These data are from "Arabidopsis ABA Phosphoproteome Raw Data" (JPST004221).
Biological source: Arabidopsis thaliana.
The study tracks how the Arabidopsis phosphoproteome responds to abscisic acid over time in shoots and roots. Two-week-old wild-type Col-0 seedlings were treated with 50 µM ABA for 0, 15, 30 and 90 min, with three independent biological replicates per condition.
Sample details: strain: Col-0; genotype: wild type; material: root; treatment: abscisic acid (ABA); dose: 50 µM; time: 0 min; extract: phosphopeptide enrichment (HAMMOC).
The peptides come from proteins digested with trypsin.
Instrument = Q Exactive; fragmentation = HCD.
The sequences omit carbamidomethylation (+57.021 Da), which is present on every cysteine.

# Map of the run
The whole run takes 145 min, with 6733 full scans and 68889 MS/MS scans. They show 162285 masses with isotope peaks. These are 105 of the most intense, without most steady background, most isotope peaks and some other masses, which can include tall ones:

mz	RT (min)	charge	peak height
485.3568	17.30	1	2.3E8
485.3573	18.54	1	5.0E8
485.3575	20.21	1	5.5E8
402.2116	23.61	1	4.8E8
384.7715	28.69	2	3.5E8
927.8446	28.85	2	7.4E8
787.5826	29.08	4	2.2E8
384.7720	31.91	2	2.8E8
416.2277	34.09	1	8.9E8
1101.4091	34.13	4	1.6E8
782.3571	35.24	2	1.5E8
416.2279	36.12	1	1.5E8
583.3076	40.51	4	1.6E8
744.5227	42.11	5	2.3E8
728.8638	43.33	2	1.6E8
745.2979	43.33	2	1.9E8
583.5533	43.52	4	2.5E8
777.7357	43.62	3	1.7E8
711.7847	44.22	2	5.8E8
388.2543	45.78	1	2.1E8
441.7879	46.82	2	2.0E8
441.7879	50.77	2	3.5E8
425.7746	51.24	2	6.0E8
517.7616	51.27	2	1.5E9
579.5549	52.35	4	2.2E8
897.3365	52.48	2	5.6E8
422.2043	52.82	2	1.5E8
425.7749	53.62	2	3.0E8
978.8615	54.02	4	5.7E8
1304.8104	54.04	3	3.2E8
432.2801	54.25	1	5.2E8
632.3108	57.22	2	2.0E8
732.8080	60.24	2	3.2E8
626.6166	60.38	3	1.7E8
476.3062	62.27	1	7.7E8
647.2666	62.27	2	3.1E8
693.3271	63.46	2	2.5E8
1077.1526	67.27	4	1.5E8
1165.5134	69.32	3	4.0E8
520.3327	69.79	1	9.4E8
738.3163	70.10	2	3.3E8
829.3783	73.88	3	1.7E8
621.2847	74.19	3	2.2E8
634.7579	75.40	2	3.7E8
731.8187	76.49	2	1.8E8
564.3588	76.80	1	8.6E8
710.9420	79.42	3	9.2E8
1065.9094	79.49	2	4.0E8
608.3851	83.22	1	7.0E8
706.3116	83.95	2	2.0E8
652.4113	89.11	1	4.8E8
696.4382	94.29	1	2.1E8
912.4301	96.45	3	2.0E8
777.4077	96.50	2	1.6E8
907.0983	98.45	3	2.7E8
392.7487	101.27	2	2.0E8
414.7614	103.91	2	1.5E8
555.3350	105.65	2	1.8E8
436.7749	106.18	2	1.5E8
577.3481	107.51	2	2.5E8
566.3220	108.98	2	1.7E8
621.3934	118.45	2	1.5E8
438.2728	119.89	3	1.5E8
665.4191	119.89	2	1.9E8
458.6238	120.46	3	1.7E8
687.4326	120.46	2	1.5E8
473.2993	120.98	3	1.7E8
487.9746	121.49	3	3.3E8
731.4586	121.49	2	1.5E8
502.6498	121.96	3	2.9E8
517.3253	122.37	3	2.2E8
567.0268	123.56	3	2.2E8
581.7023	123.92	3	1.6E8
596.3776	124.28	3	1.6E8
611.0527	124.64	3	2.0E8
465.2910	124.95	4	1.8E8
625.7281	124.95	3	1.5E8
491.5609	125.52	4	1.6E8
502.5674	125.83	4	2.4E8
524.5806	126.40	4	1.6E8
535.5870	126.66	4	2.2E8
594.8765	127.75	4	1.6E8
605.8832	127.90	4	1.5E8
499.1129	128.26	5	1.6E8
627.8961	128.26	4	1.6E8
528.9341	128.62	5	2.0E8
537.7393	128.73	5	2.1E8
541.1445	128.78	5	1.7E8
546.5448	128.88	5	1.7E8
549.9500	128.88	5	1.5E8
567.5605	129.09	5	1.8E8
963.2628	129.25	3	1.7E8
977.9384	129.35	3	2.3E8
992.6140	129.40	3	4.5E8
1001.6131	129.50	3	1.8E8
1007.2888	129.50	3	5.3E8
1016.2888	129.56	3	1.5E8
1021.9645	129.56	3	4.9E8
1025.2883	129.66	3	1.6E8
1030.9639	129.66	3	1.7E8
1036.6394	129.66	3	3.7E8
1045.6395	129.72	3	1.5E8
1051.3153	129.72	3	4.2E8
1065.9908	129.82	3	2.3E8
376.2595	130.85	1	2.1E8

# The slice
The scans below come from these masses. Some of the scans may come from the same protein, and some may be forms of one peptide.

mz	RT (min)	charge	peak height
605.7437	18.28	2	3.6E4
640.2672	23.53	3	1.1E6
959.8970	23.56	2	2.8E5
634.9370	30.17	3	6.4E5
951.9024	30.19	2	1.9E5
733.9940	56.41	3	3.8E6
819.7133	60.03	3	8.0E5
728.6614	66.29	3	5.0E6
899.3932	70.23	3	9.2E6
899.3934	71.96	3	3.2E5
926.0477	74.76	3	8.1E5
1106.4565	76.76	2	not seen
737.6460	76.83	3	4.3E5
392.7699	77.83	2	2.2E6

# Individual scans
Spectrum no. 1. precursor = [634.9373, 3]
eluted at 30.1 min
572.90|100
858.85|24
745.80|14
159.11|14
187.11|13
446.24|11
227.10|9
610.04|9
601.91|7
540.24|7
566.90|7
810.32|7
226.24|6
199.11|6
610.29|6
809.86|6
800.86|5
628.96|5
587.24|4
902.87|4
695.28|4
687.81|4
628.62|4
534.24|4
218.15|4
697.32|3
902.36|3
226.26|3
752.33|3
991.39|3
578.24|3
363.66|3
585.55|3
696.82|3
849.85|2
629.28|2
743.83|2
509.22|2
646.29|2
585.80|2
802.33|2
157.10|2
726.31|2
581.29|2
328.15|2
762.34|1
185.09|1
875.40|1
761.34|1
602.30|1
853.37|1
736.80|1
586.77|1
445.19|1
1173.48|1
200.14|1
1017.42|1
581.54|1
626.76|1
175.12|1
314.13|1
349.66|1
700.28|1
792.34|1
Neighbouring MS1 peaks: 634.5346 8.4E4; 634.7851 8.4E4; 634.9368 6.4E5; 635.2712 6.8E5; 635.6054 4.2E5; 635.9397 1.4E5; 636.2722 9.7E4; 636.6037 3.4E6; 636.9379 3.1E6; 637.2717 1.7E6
Fragment annotation:
- 159.11: a_2
- 187.11: b_2
- 200.14: y_2-H2O
- 218.15: y_2
- 314.13: int SPE
- 328.15: int PET
- 446.24: y_4
- 572.90: y_15³⁺
- 601.91: y_16³⁺
- 602.30: y_6-H3PO4
- 646.29: y_12-H3PO4²⁺
- 695.28: y_12²⁺
- 696.82: y_13-H3PO4²⁺
- 697.32: y_13-H3PO4²⁺+i
- 700.28: y_6
- 736.80: y_13-H2O²⁺
- 745.80: y_13²⁺
- 761.34: y_14-H3PO4²⁺
- 809.86: y_15-H3PO4²⁺
- 810.32: y_14²⁺
- 849.85: y_15-H2O²⁺
- 853.37: y_16-H3PO4²⁺
- 858.85: y_15²⁺
- 902.36: y_16²⁺
- 902.87: y_16²⁺+i
- 991.39: y_8
Assignment: VSPETSSSHYQSS[+79.9663]PMAK
ID confidence: likely
Could also be: VSPETSSSHYQS[+79.9663]SPMAK (long shot)
From: Putative glycosyltransferase 7 (GT7, O81007)

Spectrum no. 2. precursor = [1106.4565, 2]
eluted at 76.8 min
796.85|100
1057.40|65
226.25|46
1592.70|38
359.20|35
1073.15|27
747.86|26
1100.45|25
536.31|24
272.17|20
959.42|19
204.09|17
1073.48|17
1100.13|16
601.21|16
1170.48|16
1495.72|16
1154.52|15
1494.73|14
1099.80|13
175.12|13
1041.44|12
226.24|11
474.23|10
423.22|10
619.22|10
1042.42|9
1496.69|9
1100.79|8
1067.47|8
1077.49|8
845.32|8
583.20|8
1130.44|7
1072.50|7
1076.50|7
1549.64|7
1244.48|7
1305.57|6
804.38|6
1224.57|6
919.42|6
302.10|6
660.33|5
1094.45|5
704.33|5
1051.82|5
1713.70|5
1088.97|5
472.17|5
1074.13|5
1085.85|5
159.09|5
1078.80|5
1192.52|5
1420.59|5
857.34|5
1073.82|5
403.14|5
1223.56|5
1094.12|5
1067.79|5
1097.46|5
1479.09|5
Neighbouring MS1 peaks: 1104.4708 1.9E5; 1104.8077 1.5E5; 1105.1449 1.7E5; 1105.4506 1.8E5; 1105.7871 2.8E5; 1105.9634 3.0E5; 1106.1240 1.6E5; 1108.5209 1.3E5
Fragment annotation:
- 175.12: y_1
- 272.17: y_2
- 302.10: b_3
- 403.14: b_4
- 423.22: int PPEV
- 472.17: b_5-H2O
- 536.31: int PPEVI
- 601.21: b_6-H2O
- 619.22: b_6
- 747.86: y_13-H3PO4²⁺
- 796.85: y_13²⁺
- 845.32: y_6
- 959.42: y_8-H3PO4
- 1041.44: b_10
- 1057.40: y_8
- 1154.52: b_11
- 1170.48: y_9
- 1494.73: y_13-H3PO4
- 1495.72: y_13-H3PO4+i
- 1592.70: y_13
Assignment: DGETSEPPEVIPDYENS[+79.9663]PR as its M+1 isotope
ID confidence: very likely
From: Cyclin-dependent kinase F-1 (CDKF-1, O80345)

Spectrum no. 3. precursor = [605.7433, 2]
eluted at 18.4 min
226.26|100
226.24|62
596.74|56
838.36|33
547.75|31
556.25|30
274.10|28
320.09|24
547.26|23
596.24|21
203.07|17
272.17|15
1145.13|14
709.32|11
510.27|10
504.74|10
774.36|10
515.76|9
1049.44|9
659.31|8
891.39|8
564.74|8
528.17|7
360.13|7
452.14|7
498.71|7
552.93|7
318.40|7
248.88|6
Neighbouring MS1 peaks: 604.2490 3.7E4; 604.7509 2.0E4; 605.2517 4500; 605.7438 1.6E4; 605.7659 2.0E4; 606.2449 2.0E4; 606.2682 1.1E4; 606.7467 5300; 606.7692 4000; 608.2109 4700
Fragment annotation:
- 320.09: b_3
- 510.27: y_4
- 596.74: precursor-H2O²⁺
- 891.39: y_7
Assignment: DGM[+15.9949]VTT[+79.9663]PHEK
ID confidence: toss-up
Could also be: DGM[+15.9949]VT[+79.9663]TPHEK (long shot)
From: Cyclin-L1-1 (CYCL1-1, Q8RWV3), if the peptide is right

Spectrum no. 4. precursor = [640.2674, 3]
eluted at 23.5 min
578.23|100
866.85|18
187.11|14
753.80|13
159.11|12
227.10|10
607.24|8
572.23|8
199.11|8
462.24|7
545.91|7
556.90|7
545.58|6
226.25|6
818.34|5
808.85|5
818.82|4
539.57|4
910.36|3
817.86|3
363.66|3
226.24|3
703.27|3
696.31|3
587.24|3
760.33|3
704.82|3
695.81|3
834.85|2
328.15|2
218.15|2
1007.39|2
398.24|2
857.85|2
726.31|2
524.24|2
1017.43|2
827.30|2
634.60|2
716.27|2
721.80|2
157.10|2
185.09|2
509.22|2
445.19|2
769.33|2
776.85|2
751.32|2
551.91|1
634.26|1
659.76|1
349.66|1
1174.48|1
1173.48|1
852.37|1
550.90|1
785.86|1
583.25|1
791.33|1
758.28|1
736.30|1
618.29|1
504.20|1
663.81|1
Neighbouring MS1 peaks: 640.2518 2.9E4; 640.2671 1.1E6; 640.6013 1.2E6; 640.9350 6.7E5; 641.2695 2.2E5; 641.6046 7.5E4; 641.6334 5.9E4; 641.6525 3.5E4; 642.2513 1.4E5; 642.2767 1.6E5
Fragment annotation:
- 159.11: a_2
- 187.11: b_2
- 218.15: y_2
- 328.15: int PET
- 398.24: y_4-CH4SO
- 462.24: y_4
- 504.20: y_8²⁺
- 578.23: y_15³⁺
- 607.24: y_10-H2O²⁺
- 618.29: y_6-H3PO4
- 634.26: precursor-H2O³⁺
- 634.60: precursor-NH3³⁺
- 659.76: y_11²⁺
- 703.27: y_12²⁺
- 704.82: y_13-H3PO4²⁺
- 716.27: y_6
- 721.80: y_13-CH4SO²⁺
- 753.80: y_13²⁺
- 769.33: y_14-H3PO4²⁺
- 817.86: y_15-H3PO4²⁺
- 827.30: y_7-NH3
- 834.85: y_15-CH4SO²⁺
- 857.85: y_15-H2O²⁺
- 866.85: y_15²⁺
- 910.36: y_16²⁺
- 1007.39: y_8
Assignment: VSPETSSSHYQSS[+79.9663]PM[+15.9949]AK
ID confidence: likely
Could also be: VSPETSSSHYQS[+79.9663]SPM[+15.9949]AK (long shot)
From: Putative glycosyltransferase 7 (GT7, O81007)

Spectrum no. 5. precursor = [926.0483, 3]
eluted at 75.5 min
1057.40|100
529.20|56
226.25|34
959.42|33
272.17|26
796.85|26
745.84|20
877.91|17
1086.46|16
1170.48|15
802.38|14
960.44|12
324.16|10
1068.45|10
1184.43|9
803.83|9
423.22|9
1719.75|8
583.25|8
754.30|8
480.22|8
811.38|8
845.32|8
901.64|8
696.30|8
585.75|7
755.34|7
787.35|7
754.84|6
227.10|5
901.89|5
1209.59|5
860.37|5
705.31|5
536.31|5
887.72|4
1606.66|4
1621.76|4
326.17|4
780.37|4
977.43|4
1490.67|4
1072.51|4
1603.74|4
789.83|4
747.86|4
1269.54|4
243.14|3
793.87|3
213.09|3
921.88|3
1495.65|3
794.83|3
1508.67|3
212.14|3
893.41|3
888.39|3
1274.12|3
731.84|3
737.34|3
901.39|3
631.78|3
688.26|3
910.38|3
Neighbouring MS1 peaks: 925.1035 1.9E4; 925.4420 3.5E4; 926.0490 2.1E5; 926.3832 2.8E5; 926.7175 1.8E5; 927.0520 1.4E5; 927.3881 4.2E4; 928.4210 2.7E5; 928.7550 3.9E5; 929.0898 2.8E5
Fragment annotation:
- 213.09: int PD
- 227.10: int EP
- 243.14: b_2
- 272.17: y_2
- 324.16: int EPP
- 326.17: int PEV
- 423.22: int PPEV
- 480.22: y_8-H3PO4²⁺
- 529.20: y_8²⁺
- 536.31: int PPEVI
- 585.75: y_9²⁺
- 705.31: b_13-H3PO4²⁺
- 747.86: y_13-H3PO4²⁺
- 754.30: b_13²⁺
- 754.84: b_14-H3PO4²⁺
- 755.34: b_14-H3PO4²⁺+i
- 787.35: b_7
- 794.83: b_14-H2O²⁺
- 796.85: y_13²⁺
- 803.83: b_14²⁺
- 811.38: b_15-H3PO4²⁺
- 845.32: y_6
- 860.37: b_15²⁺
- 888.39: b_8
- 959.42: y_8-H3PO4
- 1057.40: y_8
- 1072.51: y_9-H3PO4
- 1086.46: b_10-H3PO4
- 1170.48: y_9
- 1184.43: b_10
- 1269.54: y_10
- 1495.65: y_12
- 1508.67: b_14-H3PO4
- 1606.66: b_14
- 1621.76: b_15-H3PO4
- 1719.75: b_15
Assignment: LEDKDGETS[+79.9663]EPPEVIPDYENS[+79.9663]PR
ID confidence: very likely
Could also be: LEDKDGET[+79.9663]SEPPEVIPDYENS[+79.9663]PR (long shot)
From: Cyclin-dependent kinase F-1 (CDKF-1, O80345)

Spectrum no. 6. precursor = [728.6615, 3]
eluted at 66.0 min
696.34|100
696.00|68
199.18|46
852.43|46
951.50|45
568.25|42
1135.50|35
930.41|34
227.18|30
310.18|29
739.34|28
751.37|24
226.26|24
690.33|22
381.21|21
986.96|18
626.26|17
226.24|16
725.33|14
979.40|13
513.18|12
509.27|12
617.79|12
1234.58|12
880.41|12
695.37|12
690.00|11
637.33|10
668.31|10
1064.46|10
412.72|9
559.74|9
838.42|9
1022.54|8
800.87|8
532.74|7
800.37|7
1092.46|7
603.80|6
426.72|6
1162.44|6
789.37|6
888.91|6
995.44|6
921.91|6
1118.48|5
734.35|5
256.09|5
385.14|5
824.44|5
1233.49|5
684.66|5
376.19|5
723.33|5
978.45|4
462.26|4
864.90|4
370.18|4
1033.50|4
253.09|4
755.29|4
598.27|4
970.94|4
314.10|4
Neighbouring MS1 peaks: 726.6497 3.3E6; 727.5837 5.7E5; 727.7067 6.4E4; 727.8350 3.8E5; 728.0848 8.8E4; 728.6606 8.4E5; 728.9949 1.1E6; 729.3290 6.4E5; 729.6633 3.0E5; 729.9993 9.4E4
Fragment annotation:
- 199.18: a_2
- 227.18: b_2
- 253.09: int HD
- 310.18: y_2
- 370.18: b_6²⁺
- 376.19: y_6²⁺
- 381.21: y_3
- 426.72: b_7²⁺
- 509.27: y_4
- 513.18: int MEHD
- 532.74: y_9-H3PO4²⁺
- 568.25: y_10-H3PO4²⁺
- 603.80: b_11-H3PO4²⁺
- 617.79: y_11-H3PO4²⁺
- 637.33: y_5
- 668.31: b_12-H3PO4²⁺
- 696.00: precursor-H3PO4³⁺
- 696.34: precursor-H3PO4³⁺+i
- 725.33: b_13-H3PO4²⁺
- 734.35: y_6-NH3
- 739.34: b_6
- 751.37: y_6
- 789.37: b_14-H3PO4²⁺
- 800.37: y_14-H3PO4²⁺
- 800.87: y_14-H3PO4²⁺+i
- 824.44: a_7
- 852.43: b_7
- 864.90: y_15-H3PO4²⁺
- 880.41: y_7
- 888.91: b_16-H3PO4²⁺
- 930.41: y_16-H3PO4²⁺
- 951.50: b_8
- 979.40: y_16²⁺
- 986.96: y_17-H3PO4²⁺
- 995.44: y_8
- 1022.54: b_9
- 1064.46: y_9-H3PO4
- 1135.50: y_10-H3PO4
- 1162.44: y_9
- 1233.49: y_10
- 1234.58: y_11-H3PO4
Assignment: ILMEHDIVAS[+79.9663]DENQQAYK
ID confidence: near certain
From: Cyclin-dependent kinase F-1 (CDKF-1, O80345)

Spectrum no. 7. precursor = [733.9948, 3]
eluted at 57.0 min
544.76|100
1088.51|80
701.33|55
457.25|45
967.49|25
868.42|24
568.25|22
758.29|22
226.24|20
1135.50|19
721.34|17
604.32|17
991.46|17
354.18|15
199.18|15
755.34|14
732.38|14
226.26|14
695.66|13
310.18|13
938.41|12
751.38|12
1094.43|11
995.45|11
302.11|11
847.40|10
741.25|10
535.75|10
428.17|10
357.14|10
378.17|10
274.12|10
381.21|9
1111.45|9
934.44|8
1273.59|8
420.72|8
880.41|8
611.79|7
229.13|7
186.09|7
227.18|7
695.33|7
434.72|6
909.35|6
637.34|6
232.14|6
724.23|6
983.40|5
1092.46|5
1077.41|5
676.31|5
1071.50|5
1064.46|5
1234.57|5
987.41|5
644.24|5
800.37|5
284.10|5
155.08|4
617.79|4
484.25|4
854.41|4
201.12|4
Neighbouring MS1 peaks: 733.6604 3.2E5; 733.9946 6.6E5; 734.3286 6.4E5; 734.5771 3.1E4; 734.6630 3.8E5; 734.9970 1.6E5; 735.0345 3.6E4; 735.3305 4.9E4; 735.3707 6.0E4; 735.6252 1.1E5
Relative to scan 6, this peptide measures about 16.00 Da heavier. Shared peaks include that scan's b_2, y_2, y_3, y_5, y_6, y_7 and y_8. Moved by the same mass, divided by the ion's charge: scan 6's b_6 to 755.34, b_6²⁺ to 378.17, b_7 to 868.42, b_7²⁺ to 434.72, b_8 to 967.49.
Fragment annotation:
- 199.18: a_2
- 227.18: b_2
- 310.18: y_2
- 378.17: b_6²⁺
- 381.21: y_3
- 434.72: b_7²⁺
- 484.25: b_8²⁺
- 568.25: y_10-H3PO4²⁺
- 611.79: b_11-H3PO4²⁺
- 617.79: y_11-H3PO4²⁺
- 637.34: y_5
- 676.31: b_12-H3PO4²⁺
- 701.33: precursor-H3PO4³⁺
- 751.38: y_6
- 755.34: b_6
- 800.37: y_14-H3PO4²⁺
- 868.42: b_7
- 880.41: y_7
- 938.41: y_16-H3PO4²⁺
- 967.49: b_8
- 987.41: y_16²⁺
- 995.45: y_8
- 1064.46: y_9-H3PO4
- 1135.50: y_10-H3PO4
- 1234.57: y_11-H3PO4
Assignment: ILM[+15.9949]EHDIVAS[+79.9663]DENQQAYK
ID confidence: near certain
From: Cyclin-dependent kinase F-1 (CDKF-1, O80345)
Probable second peptide in the scan: DWNNNNPAGQPGSDQFPQGR, 3+, precursor 733.66. Ions: y_2 232.14, b_2 302.11, y_4 457.25, y_5 604.32, b_5 644.24, y_6 732.38, b_6 758.29, y_7 847.40, y_8 934.44, b_9 983.40, y_9 991.46, y_10 1088.51, b_10 1111.45, y_12 1273.59

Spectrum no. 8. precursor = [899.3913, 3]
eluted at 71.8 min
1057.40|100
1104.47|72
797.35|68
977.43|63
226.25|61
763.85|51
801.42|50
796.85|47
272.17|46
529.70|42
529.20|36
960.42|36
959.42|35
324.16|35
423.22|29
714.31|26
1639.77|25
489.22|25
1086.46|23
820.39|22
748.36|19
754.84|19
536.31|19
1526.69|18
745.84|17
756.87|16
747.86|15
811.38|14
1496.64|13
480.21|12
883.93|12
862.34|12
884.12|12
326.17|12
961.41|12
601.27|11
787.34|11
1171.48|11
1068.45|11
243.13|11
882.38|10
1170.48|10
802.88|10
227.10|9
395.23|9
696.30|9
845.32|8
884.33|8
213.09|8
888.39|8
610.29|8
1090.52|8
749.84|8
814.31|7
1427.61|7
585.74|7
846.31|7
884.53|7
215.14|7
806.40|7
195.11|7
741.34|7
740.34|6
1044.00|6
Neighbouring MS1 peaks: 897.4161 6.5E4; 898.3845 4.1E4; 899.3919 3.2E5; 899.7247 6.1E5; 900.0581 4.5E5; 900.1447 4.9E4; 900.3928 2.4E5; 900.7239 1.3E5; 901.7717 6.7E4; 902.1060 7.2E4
Relative to scan 5, this peptide measures about 79.97 Da lighter. Recurring here: scan 5's b_8, y_2, y_6, y_8, y_8²⁺, y_9, y_9²⁺ and y_13²⁺. Shifted by that mass, divided by the ion's charge: scan 5's b_10 to 1104.47, b_13²⁺ to 714.31, b_14 to 1526.69, b_14²⁺ to 763.85, b_15 to 1639.77.
Fragment annotation:
- 195.11: int PP
- 213.09: int PD
- 215.14: a_2
- 227.10: int EP
- 243.13: b_2
- 272.17: y_2
- 324.16: int EPP
- 326.17: int PEV
- 423.22: int PPEV
- 480.21: y_8-H3PO4²⁺
- 529.20: y_8²⁺
- 536.31: int PPEVI
- 585.74: y_9²⁺
- 601.27: b_11²⁺
- 714.31: b_13²⁺
- 747.86: y_13-H3PO4²⁺
- 748.36: y_13-H3PO4²⁺+i
- 754.84: b_14-H2O²⁺
- 763.85: b_14²⁺
- 787.34: b_7
- 796.85: y_13²⁺
- 797.35: y_13²⁺+i
- 811.38: b_15-H2O²⁺
- 820.39: b_15²⁺
- 845.32: y_6
- 888.39: b_8
- 959.42: y_8-H3PO4
- 960.42: y_8-H3PO4+i
- 1057.40: y_8
- 1086.46: b_10-H2O
- 1104.47: b_10
- 1170.48: y_9
- 1171.48: y_9+i
- 1427.61: b_13
- 1526.69: b_14
- 1639.77: b_15
Assignment: LEDKDGETSEPPEVIPDYENS[+79.9663]PR
ID confidence: very likely
From: Cyclin-dependent kinase F-1 (CDKF-1, O80345)

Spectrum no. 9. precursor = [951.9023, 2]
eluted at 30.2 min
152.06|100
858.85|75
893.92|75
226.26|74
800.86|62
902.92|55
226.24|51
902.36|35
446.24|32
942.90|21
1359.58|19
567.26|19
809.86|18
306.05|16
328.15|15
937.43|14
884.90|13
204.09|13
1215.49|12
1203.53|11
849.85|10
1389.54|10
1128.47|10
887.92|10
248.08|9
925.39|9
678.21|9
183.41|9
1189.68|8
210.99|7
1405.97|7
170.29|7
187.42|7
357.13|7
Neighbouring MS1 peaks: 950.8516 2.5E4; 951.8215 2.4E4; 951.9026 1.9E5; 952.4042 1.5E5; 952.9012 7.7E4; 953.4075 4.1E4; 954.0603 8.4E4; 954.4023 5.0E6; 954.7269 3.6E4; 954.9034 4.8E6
Fragment annotation:
- 328.15: int PET
- 446.24: y_4
- 809.86: y_15-H3PO4²⁺
- 849.85: y_15-H2O²⁺
- 858.85: y_15²⁺
- 902.36: y_16²⁺
- 942.90: precursor-H2O²⁺
- 1203.53: b_11
- 1215.49: y_10
- 1359.58: b_13-H3PO4
- 1389.54: y_12
Assignment: VSPETSSSHYQSS[+79.9663]PMAK
ID confidence: likely
Could also be: VSPETSSSHYQS[+79.9663]SPMAK (long shot)
From: Putative glycosyltransferase 7 (GT7, O81007)

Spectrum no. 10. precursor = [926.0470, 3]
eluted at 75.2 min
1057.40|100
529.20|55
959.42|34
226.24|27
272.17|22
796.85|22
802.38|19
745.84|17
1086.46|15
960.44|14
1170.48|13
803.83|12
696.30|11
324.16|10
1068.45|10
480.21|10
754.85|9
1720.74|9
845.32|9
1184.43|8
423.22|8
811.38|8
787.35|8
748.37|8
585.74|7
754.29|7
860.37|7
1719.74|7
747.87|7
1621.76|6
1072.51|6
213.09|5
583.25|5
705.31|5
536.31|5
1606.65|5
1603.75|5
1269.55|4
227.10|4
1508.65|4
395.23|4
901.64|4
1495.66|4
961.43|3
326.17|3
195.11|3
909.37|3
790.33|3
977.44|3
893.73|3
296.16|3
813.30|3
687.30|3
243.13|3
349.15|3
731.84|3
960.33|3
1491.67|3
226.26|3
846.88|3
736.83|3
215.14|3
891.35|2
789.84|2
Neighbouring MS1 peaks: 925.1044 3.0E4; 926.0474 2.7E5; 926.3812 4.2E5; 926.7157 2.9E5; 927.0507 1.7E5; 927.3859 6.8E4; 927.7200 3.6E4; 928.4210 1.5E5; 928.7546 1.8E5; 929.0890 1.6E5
Fragment annotation:
- 195.11: int PP
- 213.09: int PD
- 215.14: a_2
- 227.10: int EP
- 243.13: b_2
- 272.17: y_2
- 324.16: int EPP
- 326.17: int PEV
- 423.22: int PPEV
- 480.21: y_8-H3PO4²⁺
- 529.20: y_8²⁺
- 536.31: int PPEVI
- 585.74: y_9²⁺
- 705.31: b_13-H3PO4²⁺
- 747.87: y_13-H3PO4²⁺
- 748.37: y_13-H3PO4²⁺+i
- 754.29: b_13²⁺
- 754.85: b_14-H3PO4²⁺
- 787.35: b_7
- 796.85: y_13²⁺
- 803.83: b_14²⁺
- 811.38: b_15-H3PO4²⁺
- 845.32: y_6
- 860.37: b_15²⁺
- 959.42: y_8-H3PO4
- 1057.40: y_8
- 1072.51: y_9-H3PO4
- 1086.46: b_10-H3PO4
- 1170.48: y_9
- 1184.43: b_10
- 1269.55: y_10
- 1606.65: b_14
- 1621.76: b_15-H3PO4
- 1719.74: b_15
- 1720.74: b_15+i
Assignment: LEDKDGETS[+79.9663]EPPEVIPDYENS[+79.9663]PR
ID confidence: toss-up
Could also be: LEDKDGET[+79.9663]SEPPEVIPDYENS[+79.9663]PR (toss-up)
From: Cyclin-dependent kinase F-1 (CDKF-1, O80345)

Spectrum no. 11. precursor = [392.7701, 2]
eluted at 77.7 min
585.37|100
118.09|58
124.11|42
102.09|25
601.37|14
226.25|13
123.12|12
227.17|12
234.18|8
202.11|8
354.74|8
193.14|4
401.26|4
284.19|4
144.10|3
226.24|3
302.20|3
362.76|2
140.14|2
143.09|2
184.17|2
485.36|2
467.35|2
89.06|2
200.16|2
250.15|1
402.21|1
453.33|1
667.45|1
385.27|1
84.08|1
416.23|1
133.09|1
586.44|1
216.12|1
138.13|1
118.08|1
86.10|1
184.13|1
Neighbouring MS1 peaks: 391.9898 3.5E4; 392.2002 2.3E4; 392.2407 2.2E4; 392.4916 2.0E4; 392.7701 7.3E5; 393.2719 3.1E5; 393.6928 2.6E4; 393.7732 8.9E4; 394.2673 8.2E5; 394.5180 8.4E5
Fragment annotation: no ion series assigned
Assignment: unidentified

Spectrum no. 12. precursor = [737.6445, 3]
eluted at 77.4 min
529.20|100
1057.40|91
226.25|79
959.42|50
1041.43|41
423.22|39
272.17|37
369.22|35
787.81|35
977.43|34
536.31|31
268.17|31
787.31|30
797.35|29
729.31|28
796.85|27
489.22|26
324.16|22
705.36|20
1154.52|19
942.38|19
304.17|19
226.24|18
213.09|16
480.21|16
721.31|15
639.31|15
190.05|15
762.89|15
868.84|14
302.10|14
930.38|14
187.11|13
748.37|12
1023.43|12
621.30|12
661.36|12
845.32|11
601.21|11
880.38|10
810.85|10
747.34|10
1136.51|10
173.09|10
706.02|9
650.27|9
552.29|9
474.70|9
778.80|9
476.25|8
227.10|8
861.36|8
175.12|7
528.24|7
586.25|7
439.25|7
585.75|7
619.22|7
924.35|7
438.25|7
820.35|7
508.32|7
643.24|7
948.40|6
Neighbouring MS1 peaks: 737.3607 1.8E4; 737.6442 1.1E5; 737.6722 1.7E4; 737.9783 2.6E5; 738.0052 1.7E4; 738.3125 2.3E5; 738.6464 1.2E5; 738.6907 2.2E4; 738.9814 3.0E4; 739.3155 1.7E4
Relative to scan 8, the neutral mass is about 485.24 Da lighter. The peaks in common include scan 8's y_2, y_6, y_8, y_8²⁺, y_9²⁺ and y_13²⁺. Moved by the same mass: scan 8's b_7 to 302.10 (b_3 here), b_10 to 619.22 (b_6 here), b_13 to 942.38 (b_9 here), b_14 to 1041.43 (b_10 here), b_15 to 1154.52 (b_11 here).
Fragment annotation:
- 175.12: y_1
- 272.17: y_2
- 302.10: b_3
- 324.16: int EPP
- 423.22: int PPEV
- 480.21: y_8-H3PO4²⁺
- 529.20: y_8²⁺
- 536.31: int PPEVI
- 585.75: y_9²⁺
- 586.25: y_9²⁺+i
- 601.21: b_6-H2O
- 619.22: b_6
- 747.34: y_6-H3PO4
- 796.85: y_13²⁺
- 797.35: y_13²⁺+i
- 845.32: y_6
- 924.35: b_9-H2O
- 942.38: b_9
- 959.42: y_8-H3PO4
- 1023.43: b_10-H2O
- 1041.43: b_10
- 1057.40: y_8
- 1136.51: b_11-H2O
- 1154.52: b_11
Assignment: DGETSEPPEVIPDYENS[+79.9663]PR
ID confidence: near certain
From: Cyclin-dependent kinase F-1 (CDKF-1, O80345)

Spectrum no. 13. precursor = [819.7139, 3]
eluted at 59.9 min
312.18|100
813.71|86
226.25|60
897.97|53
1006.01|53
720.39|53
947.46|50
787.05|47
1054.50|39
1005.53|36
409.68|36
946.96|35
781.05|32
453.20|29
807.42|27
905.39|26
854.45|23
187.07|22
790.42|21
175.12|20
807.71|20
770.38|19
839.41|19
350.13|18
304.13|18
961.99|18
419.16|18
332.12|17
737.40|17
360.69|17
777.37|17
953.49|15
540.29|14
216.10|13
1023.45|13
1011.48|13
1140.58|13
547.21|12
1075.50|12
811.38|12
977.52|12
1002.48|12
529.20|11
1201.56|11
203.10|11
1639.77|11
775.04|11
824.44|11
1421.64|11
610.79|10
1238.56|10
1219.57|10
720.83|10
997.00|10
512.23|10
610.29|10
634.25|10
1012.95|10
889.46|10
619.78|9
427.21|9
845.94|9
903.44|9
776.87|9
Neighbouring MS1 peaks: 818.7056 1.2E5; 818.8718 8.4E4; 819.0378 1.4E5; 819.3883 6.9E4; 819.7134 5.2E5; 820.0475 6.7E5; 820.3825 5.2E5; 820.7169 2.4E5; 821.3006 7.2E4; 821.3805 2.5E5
Fragment annotation: no ion series assigned
Assignment: not identified

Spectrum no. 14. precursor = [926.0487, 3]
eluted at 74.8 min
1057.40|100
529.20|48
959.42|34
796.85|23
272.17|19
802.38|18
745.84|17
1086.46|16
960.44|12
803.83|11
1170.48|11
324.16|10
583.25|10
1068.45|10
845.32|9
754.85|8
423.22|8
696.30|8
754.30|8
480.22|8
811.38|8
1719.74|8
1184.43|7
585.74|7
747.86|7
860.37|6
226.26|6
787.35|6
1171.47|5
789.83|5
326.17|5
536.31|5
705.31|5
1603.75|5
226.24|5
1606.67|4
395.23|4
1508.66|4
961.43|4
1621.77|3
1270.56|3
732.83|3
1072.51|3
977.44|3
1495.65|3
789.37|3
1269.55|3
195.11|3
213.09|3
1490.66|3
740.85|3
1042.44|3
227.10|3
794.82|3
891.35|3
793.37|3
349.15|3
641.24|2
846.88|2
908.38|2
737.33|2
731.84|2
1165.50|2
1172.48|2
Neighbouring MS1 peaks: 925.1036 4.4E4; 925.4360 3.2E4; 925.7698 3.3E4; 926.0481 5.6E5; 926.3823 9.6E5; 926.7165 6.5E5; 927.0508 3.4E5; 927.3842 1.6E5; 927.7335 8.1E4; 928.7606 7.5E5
Fragment annotation:
- 195.11: int PP
- 213.09: int PD
- 227.10: int EP
- 272.17: y_2
- 324.16: int EPP
- 326.17: int PEV
- 423.22: int PPEV
- 480.22: y_8-H3PO4²⁺
- 529.20: y_8²⁺
- 536.31: int PPEVI
- 585.74: y_9²⁺
- 641.24: b_11²⁺
- 705.31: b_13-H3PO4²⁺
- 747.86: y_13-H3PO4²⁺
- 754.30: b_13²⁺
- 787.35: b_7
- 794.82: b_14-H2O²⁺
- 796.85: y_13²⁺
- 803.83: b_14²⁺
- 811.38: b_15-H3PO4²⁺
- 845.32: y_6
- 860.37: b_15²⁺
- 959.42: y_8-H3PO4
- 1057.40: y_8
- 1072.51: y_9-H3PO4
- 1086.46: b_10-H3PO4
- 1170.48: y_9
- 1184.43: b_10
- 1269.55: y_10
- 1270.56: y_10+i
- 1495.65: y_12
- 1621.77: b_15-H3PO4
- 1719.74: b_15
Assignment: LEDKDGETS[+79.9663]EPPEVIPDYENS[+79.9663]PR
ID confidence: toss-up
Could also be: LEDKDGET[+79.9663]SEPPEVIPDYENS[+79.9663]PR (toss-up)
From: Cyclin-dependent kinase F-1 (CDKF-1, O80345)

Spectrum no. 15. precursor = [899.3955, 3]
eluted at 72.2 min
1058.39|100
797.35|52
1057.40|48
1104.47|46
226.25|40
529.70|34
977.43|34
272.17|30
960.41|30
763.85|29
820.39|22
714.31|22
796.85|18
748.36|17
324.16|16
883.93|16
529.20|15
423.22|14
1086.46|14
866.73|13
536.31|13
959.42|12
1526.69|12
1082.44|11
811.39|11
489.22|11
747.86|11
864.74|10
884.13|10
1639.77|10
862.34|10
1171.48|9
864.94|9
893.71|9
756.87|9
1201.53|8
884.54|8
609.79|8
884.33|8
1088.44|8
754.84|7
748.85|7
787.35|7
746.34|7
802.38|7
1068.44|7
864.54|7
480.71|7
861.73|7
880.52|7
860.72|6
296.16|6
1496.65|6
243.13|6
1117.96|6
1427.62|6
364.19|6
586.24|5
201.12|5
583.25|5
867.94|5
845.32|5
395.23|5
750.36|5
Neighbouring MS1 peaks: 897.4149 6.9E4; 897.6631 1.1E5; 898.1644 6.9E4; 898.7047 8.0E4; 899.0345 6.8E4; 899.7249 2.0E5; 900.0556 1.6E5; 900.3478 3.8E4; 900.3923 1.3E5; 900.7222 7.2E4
Same precursor as scan 8 and at about the same time. Recurring here: scan 8's b_14²⁺, b_15, b_15²⁺, y_2, y_6, y_8, y_8²⁺ and y_13²⁺.
Fragment annotation:
- 243.13: b_2
- 272.17: y_2
- 324.16: int EPP
- 423.22: int PPEV
- 529.20: y_8²⁺
- 536.31: int PPEVI
- 714.31: b_13²⁺
- 747.86: y_13-H3PO4²⁺
- 754.84: b_14-H2O²⁺
- 763.85: b_14²⁺
- 787.35: b_7
- 796.85: y_13²⁺
- 811.39: b_15-H2O²⁺
- 820.39: b_15²⁺
- 845.32: y_6
- 866.73: precursor-H3PO4³⁺
- 893.71: precursor-NH3³⁺
- 959.42: y_8-H3PO4
- 1057.40: y_8
- 1086.46: b_10-H2O
- 1104.47: b_10
- 1201.53: b_11
- 1427.62: b_13
- 1526.69: b_14
- 1639.77: b_15
Assignment: LEDKDGETSEPPEVIPDYENS[+79.9663]PR
ID confidence: very likely
From: Cyclin-dependent kinase F-1 (CDKF-1, O80345)

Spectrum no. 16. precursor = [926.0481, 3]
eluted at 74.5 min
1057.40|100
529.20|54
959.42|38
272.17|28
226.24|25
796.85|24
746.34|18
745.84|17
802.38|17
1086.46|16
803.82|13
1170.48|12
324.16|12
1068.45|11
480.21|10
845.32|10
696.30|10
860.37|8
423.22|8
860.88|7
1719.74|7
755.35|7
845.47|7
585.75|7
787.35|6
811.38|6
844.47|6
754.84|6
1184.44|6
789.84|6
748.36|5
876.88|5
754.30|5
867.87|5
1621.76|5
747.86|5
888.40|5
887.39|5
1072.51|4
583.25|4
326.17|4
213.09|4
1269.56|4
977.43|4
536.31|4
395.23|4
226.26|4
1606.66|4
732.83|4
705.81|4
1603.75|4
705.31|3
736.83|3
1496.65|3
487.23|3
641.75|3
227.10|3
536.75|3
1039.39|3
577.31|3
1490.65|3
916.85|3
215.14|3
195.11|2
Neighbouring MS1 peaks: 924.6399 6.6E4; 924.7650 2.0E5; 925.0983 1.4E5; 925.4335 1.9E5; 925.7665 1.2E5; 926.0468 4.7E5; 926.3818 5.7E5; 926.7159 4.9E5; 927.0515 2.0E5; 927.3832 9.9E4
The same precursor as scan 5. The peaks in common include that scan's y_2, y_6, y_8, y_8²⁺, y_9, y_9²⁺, y_10 and y_13²⁺.
Fragment annotation:
- 195.11: int PP
- 213.09: int PD
- 215.14: a_2
- 227.10: int EP
- 272.17: y_2
- 324.16: int EPP
- 326.17: int PEV
- 423.22: int PPEV
- 480.21: y_8-H3PO4²⁺
- 529.20: y_8²⁺
- 536.31: int PPEVI
- 536.75: y_9-H3PO4²⁺
- 585.75: y_9²⁺
- 705.31: b_13-H3PO4²⁺
- 705.81: b_13-H3PO4²⁺+i
- 747.86: y_13-H3PO4²⁺
- 748.36: y_13-H3PO4²⁺+i
- 754.30: b_13²⁺
- 754.84: b_14-H3PO4²⁺
- 755.35: b_14-H3PO4²⁺+i
- 787.35: b_7
- 796.85: y_13²⁺
- 803.82: b_14²⁺
- 811.38: b_15-H3PO4²⁺
- 845.32: y_6
- 860.37: b_15²⁺
- 888.40: b_8
- 959.42: y_8-H3PO4
- 1039.39: y_8-H2O
- 1057.40: y_8
- 1072.51: y_9-H3PO4
- 1086.46: b_10-H3PO4
- 1170.48: y_9
- 1184.44: b_10
- 1269.56: y_10
- 1606.66: b_14
- 1621.76: b_15-H3PO4
- 1719.74: b_15
Assignment: LEDKDGETS[+79.9663]EPPEVIPDYENS[+79.9663]PR
ID confidence: very likely
From: Cyclin-dependent kinase F-1 (CDKF-1, O80345)

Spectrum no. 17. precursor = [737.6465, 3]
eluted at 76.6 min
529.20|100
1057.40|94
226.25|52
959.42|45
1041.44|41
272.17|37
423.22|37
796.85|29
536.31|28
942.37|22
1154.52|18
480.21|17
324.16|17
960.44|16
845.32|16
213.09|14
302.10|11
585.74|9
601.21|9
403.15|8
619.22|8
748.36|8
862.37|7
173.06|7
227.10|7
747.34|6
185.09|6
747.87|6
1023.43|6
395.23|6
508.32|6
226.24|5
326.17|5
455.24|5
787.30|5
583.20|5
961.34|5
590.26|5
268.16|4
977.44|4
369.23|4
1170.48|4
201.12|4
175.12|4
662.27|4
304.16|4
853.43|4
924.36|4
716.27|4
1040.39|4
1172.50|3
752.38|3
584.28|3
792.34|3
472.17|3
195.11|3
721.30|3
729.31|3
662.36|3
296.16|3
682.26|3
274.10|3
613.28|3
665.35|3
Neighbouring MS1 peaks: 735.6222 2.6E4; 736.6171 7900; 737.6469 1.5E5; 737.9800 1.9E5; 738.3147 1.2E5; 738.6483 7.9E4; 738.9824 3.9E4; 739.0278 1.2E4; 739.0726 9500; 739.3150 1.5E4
Same precursor as scan 12. Recurring here: scan 12's b_11, y_1, y_2, y_6, y_8, y_8²⁺, y_9²⁺ and y_13²⁺.
Fragment annotation:
- 173.06: b_2
- 175.12: y_1
- 185.09: int PD-CO
- 195.11: int PP
- 213.09: int PD
- 227.10: int EP
- 272.17: y_2
- 274.10: a_3
- 302.10: b_3
- 324.16: int EPP
- 326.17: int PEV
- 403.15: b_4
- 423.22: int PPEV
- 455.24: y_4-H3PO4
- 472.17: b_5-H2O
- 480.21: y_8-H3PO4²⁺
- 529.20: y_8²⁺
- 536.31: int PPEVI
- 584.28: y_5-H3PO4
- 585.74: y_9²⁺
- 601.21: b_6-H2O
- 619.22: b_6
- 682.26: y_5
- 716.27: b_7
- 747.34: y_6-H3PO4
- 747.87: y_13-H3PO4²⁺
- 748.36: y_13-H3PO4²⁺+i
- 796.85: y_13²⁺
- 845.32: y_6
- 862.37: y_7-H3PO4
- 924.36: b_9-H2O
- 942.37: b_9
- 959.42: y_8-H3PO4
- 1023.43: b_10-H2O
- 1041.44: b_10
- 1057.40: y_8
- 1154.52: b_11
- 1170.48: y_9
Assignment: DGETSEPPEVIPDYENS[+79.9663]PR
ID confidence: near certain
From: Cyclin-dependent kinase F-1 (CDKF-1, O80345)

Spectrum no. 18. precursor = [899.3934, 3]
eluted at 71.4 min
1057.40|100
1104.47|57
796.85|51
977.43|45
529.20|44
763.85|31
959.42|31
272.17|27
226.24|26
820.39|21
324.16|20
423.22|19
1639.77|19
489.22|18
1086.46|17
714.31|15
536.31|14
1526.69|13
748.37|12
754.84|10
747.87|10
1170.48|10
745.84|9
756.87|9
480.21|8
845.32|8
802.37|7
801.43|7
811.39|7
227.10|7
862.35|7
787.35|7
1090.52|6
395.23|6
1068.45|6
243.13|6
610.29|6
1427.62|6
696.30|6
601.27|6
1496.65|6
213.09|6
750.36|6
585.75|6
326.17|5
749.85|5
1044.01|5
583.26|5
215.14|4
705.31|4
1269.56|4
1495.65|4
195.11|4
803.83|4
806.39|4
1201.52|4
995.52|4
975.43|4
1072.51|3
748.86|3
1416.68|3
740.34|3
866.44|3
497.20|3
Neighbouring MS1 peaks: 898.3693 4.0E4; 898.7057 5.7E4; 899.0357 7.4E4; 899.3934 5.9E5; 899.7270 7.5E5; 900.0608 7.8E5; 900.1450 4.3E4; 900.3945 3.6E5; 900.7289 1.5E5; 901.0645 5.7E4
Same precursor as scan 15. Shared peaks include that scan's b_14²⁺, b_15, b_15²⁺, y_2, y_6, y_8, y_8²⁺ and y_13²⁺.
Fragment annotation:
- 195.11: int PP
- 213.09: int PD
- 215.14: a_2
- 227.10: int EP
- 243.13: b_2
- 272.17: y_2
- 324.16: int EPP
- 326.17: int PEV
- 423.22: int PPEV
- 480.21: y_8-H3PO4²⁺
- 529.20: y_8²⁺
- 536.31: int PPEVI
- 585.75: y_9²⁺
- 601.27: b_11²⁺
- 705.31: b_13-H2O²⁺
- 714.31: b_13²⁺
- 747.87: y_13-H3PO4²⁺
- 748.37: y_13-H3PO4²⁺+i
- 754.84: b_14-H2O²⁺
- 763.85: b_14²⁺
- 787.35: b_7
- 796.85: y_13²⁺
- 811.39: b_15-H2O²⁺
- 820.39: b_15²⁺
- 845.32: y_6
- 959.42: y_8-H3PO4
- 975.43: b_9
- 1057.40: y_8
- 1072.51: y_9-H3PO4
- 1086.46: b_10-H2O
- 1104.47: b_10
- 1170.48: y_9
- 1201.52: b_11
- 1269.56: y_10
- 1427.62: b_13
- 1495.65: y_12
- 1496.65: y_12+i
- 1526.69: b_14
- 1639.77: b_15
Assignment: LEDKDGETSEPPEVIPDYENS[+79.9663]PR
ID confidence: very likely
From: Cyclin-dependent kinase F-1 (CDKF-1, O80345)

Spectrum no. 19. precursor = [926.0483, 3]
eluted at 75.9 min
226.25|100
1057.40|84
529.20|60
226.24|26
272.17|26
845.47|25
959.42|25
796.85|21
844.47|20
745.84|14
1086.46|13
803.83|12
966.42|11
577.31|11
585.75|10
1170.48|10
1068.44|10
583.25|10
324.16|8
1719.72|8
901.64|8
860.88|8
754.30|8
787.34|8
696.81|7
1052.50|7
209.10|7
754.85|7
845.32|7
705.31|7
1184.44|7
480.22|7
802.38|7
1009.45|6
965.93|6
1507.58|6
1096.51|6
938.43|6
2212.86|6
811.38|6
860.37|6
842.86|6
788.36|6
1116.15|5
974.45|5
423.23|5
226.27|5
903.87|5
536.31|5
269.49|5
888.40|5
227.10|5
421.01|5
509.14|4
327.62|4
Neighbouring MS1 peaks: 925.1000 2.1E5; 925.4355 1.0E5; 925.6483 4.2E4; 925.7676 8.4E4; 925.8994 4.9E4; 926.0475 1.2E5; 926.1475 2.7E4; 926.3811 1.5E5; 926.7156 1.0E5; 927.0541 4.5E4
Same precursor as scan 5 and at about the same time. Shared peaks include scan 5's b_15²⁺, y_2, y_6, y_8, y_8²⁺, y_9, y_9²⁺ and y_13²⁺.
Fragment annotation:
- 227.10: int EP
- 272.17: y_2
- 324.16: int EPP
- 423.23: int PPEV
- 480.22: y_8-H3PO4²⁺
- 529.20: y_8²⁺
- 536.31: int PPEVI
- 585.75: y_9²⁺
- 705.31: b_13-H3PO4²⁺
- 754.30: b_13²⁺
- 754.85: b_14-H3PO4²⁺
- 787.34: b_7
- 796.85: y_13²⁺
- 803.83: b_14²⁺
- 811.38: b_15-H3PO4²⁺
- 845.32: y_6
- 860.37: b_15²⁺
- 860.88: b_15²⁺+i
- 888.40: b_8
- 959.42: y_8-H3PO4
- 966.42: b_17²⁺
- 1057.40: y_8
- 1086.46: b_10-H3PO4
- 1170.48: y_9
- 1184.44: b_10
- 1507.58: b_13
- 1719.72: b_15
Assignment: LEDKDGETS[+79.9663]EPPEVIPDYENS[+79.9663]PR
ID confidence: very likely
Could also be: LEDKDGET[+79.9663]SEPPEVIPDYENS[+79.9663]PR (long shot)
From: Cyclin-dependent kinase F-1 (CDKF-1, O80345)

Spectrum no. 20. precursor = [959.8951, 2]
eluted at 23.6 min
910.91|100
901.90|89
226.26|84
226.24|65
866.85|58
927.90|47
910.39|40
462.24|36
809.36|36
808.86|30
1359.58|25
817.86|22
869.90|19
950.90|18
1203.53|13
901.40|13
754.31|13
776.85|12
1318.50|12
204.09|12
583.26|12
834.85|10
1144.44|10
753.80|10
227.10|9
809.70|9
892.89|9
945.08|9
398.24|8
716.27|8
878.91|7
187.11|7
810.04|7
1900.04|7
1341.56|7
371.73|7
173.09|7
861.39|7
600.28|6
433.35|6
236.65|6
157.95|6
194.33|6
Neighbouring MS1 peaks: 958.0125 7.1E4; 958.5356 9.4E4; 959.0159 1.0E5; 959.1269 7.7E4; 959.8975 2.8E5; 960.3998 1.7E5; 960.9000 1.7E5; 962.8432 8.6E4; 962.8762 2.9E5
Fragment annotation:
- 187.11: b_2
- 398.24: y_4-CH4SO
- 462.24: y_4
- 716.27: y_6
- 753.80: y_13²⁺
- 817.86: y_15-H3PO4²⁺
- 834.85: y_15-CH4SO²⁺
- 866.85: y_15²⁺
- 910.91: precursor-H3PO4²⁺
- 927.90: precursor-CH4SO²⁺
- 950.90: precursor-H2O²⁺
- 1144.44: y_9
- 1203.53: b_11
- 1318.50: y_11
- 1359.58: b_13-H3PO4
Assignment: VSPETSSSHYQSS[+79.9663]PM[+15.9949]AK
ID confidence: very likely
From: Putative glycosyltransferase 7 (GT7, O81007)

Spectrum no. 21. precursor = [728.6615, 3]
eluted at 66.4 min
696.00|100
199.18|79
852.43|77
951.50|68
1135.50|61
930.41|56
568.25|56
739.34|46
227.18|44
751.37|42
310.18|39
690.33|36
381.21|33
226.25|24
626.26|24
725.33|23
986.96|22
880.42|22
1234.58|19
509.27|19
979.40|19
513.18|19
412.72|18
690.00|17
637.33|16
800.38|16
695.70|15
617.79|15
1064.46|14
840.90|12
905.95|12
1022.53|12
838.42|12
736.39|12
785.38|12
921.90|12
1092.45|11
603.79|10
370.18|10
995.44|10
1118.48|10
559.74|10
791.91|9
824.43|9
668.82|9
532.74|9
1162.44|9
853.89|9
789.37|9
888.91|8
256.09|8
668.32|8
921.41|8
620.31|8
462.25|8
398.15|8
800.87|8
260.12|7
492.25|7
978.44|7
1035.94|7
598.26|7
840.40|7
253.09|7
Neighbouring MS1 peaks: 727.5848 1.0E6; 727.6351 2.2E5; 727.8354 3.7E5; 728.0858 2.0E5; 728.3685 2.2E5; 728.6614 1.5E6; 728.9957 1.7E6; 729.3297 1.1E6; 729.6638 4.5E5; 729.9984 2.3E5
Same precursor as scan 6 and at about the same time. Recurring here: that scan's y_3, y_4, y_5, y_6, y_7, y_8, y_9 and y_16²⁺.
Fragment annotation:
- 199.18: a_2
- 227.18: b_2
- 253.09: int HD
- 310.18: y_2
- 370.18: b_6²⁺
- 381.21: y_3
- 398.15: int MEH
- 492.25: y_4-NH3
- 509.27: y_4
- 513.18: int MEHD
- 532.74: y_9-H3PO4²⁺
- 568.25: y_10-H3PO4²⁺
- 603.79: b_11-H3PO4²⁺
- 617.79: y_11-H3PO4²⁺
- 620.31: y_5-NH3
- 637.33: y_5
- 668.32: b_12-H3PO4²⁺
- 668.82: b_12-H3PO4²⁺+i
- 696.00: precursor-H3PO4³⁺
- 725.33: b_13-H3PO4²⁺
- 739.34: b_6
- 751.37: y_6
- 789.37: b_14-H3PO4²⁺
- 800.38: y_14-H3PO4²⁺
- 824.43: a_7
- 852.43: b_7
- 880.42: y_7
- 888.91: b_16-H3PO4²⁺
- 930.41: y_16-H3PO4²⁺
- 951.50: b_8
- 979.40: y_16²⁺
- 986.96: y_17-H3PO4²⁺
- 995.44: y_8
- 1022.53: b_9
- 1035.94: y_17²⁺
- 1064.46: y_9-H3PO4
- 1135.50: y_10-H3PO4
- 1162.44: y_9
Assignment: ILMEHDIVAS[+79.9663]DENQQAYK
ID confidence: near certain
From: Cyclin-dependent kinase F-1 (CDKF-1, O80345)

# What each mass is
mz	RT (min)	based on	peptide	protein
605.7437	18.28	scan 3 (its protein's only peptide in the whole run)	DGM[+15.9949]VTT[+79.9663]PHEK (only a guess)	CYCL1-1, if the peptide is right (rests on one peptide)
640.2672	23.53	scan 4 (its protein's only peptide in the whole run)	VSPETSSSHYQSS[+79.9663]PM[+15.9949]AK (site uncertain)	GT7 (rests on one peptide)
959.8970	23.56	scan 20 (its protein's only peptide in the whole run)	VSPETSSSHYQSS[+79.9663]PM[+15.9949]AK	GT7 (rests on one peptide)
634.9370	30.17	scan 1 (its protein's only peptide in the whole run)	VSPETSSSHYQSS[+79.9663]PMAK (site uncertain)	GT7 (rests on one peptide)
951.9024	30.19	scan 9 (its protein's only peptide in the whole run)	VSPETSSSHYQSS[+79.9663]PMAK (site uncertain)	GT7 (rests on one peptide)
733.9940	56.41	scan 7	ILM[+15.9949]EHDIVAS[+79.9663]DENQQAYK	CDKF-1
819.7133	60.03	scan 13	unknown	-
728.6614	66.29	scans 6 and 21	ILMEHDIVAS[+79.9663]DENQQAYK	CDKF-1
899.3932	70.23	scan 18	LEDKDGETSEPPEVIPDYENS[+79.9663]PR	CDKF-1
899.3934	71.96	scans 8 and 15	LEDKDGETSEPPEVIPDYENS[+79.9663]PR	CDKF-1
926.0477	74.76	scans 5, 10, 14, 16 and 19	LEDKDGETS[+79.9663]EPPEVIPDYENS[+79.9663]PR	CDKF-1
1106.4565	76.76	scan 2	DGETSEPPEVIPDYENS[+79.9663]PR as its M+1 isotope	CDKF-1
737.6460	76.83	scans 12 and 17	DGETSEPPEVIPDYENS[+79.9663]PR	CDKF-1
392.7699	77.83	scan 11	unknown	-

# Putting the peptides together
- Scans 2, 5, 6, 7, 8, 10, 12, 14, 15, 16, 17, 18, 19 and 21: 3 peptides of Cyclin-dependent kinase F-1 (CDKF-1, O80345). These scans cover residues 170-210 of its 479 residues.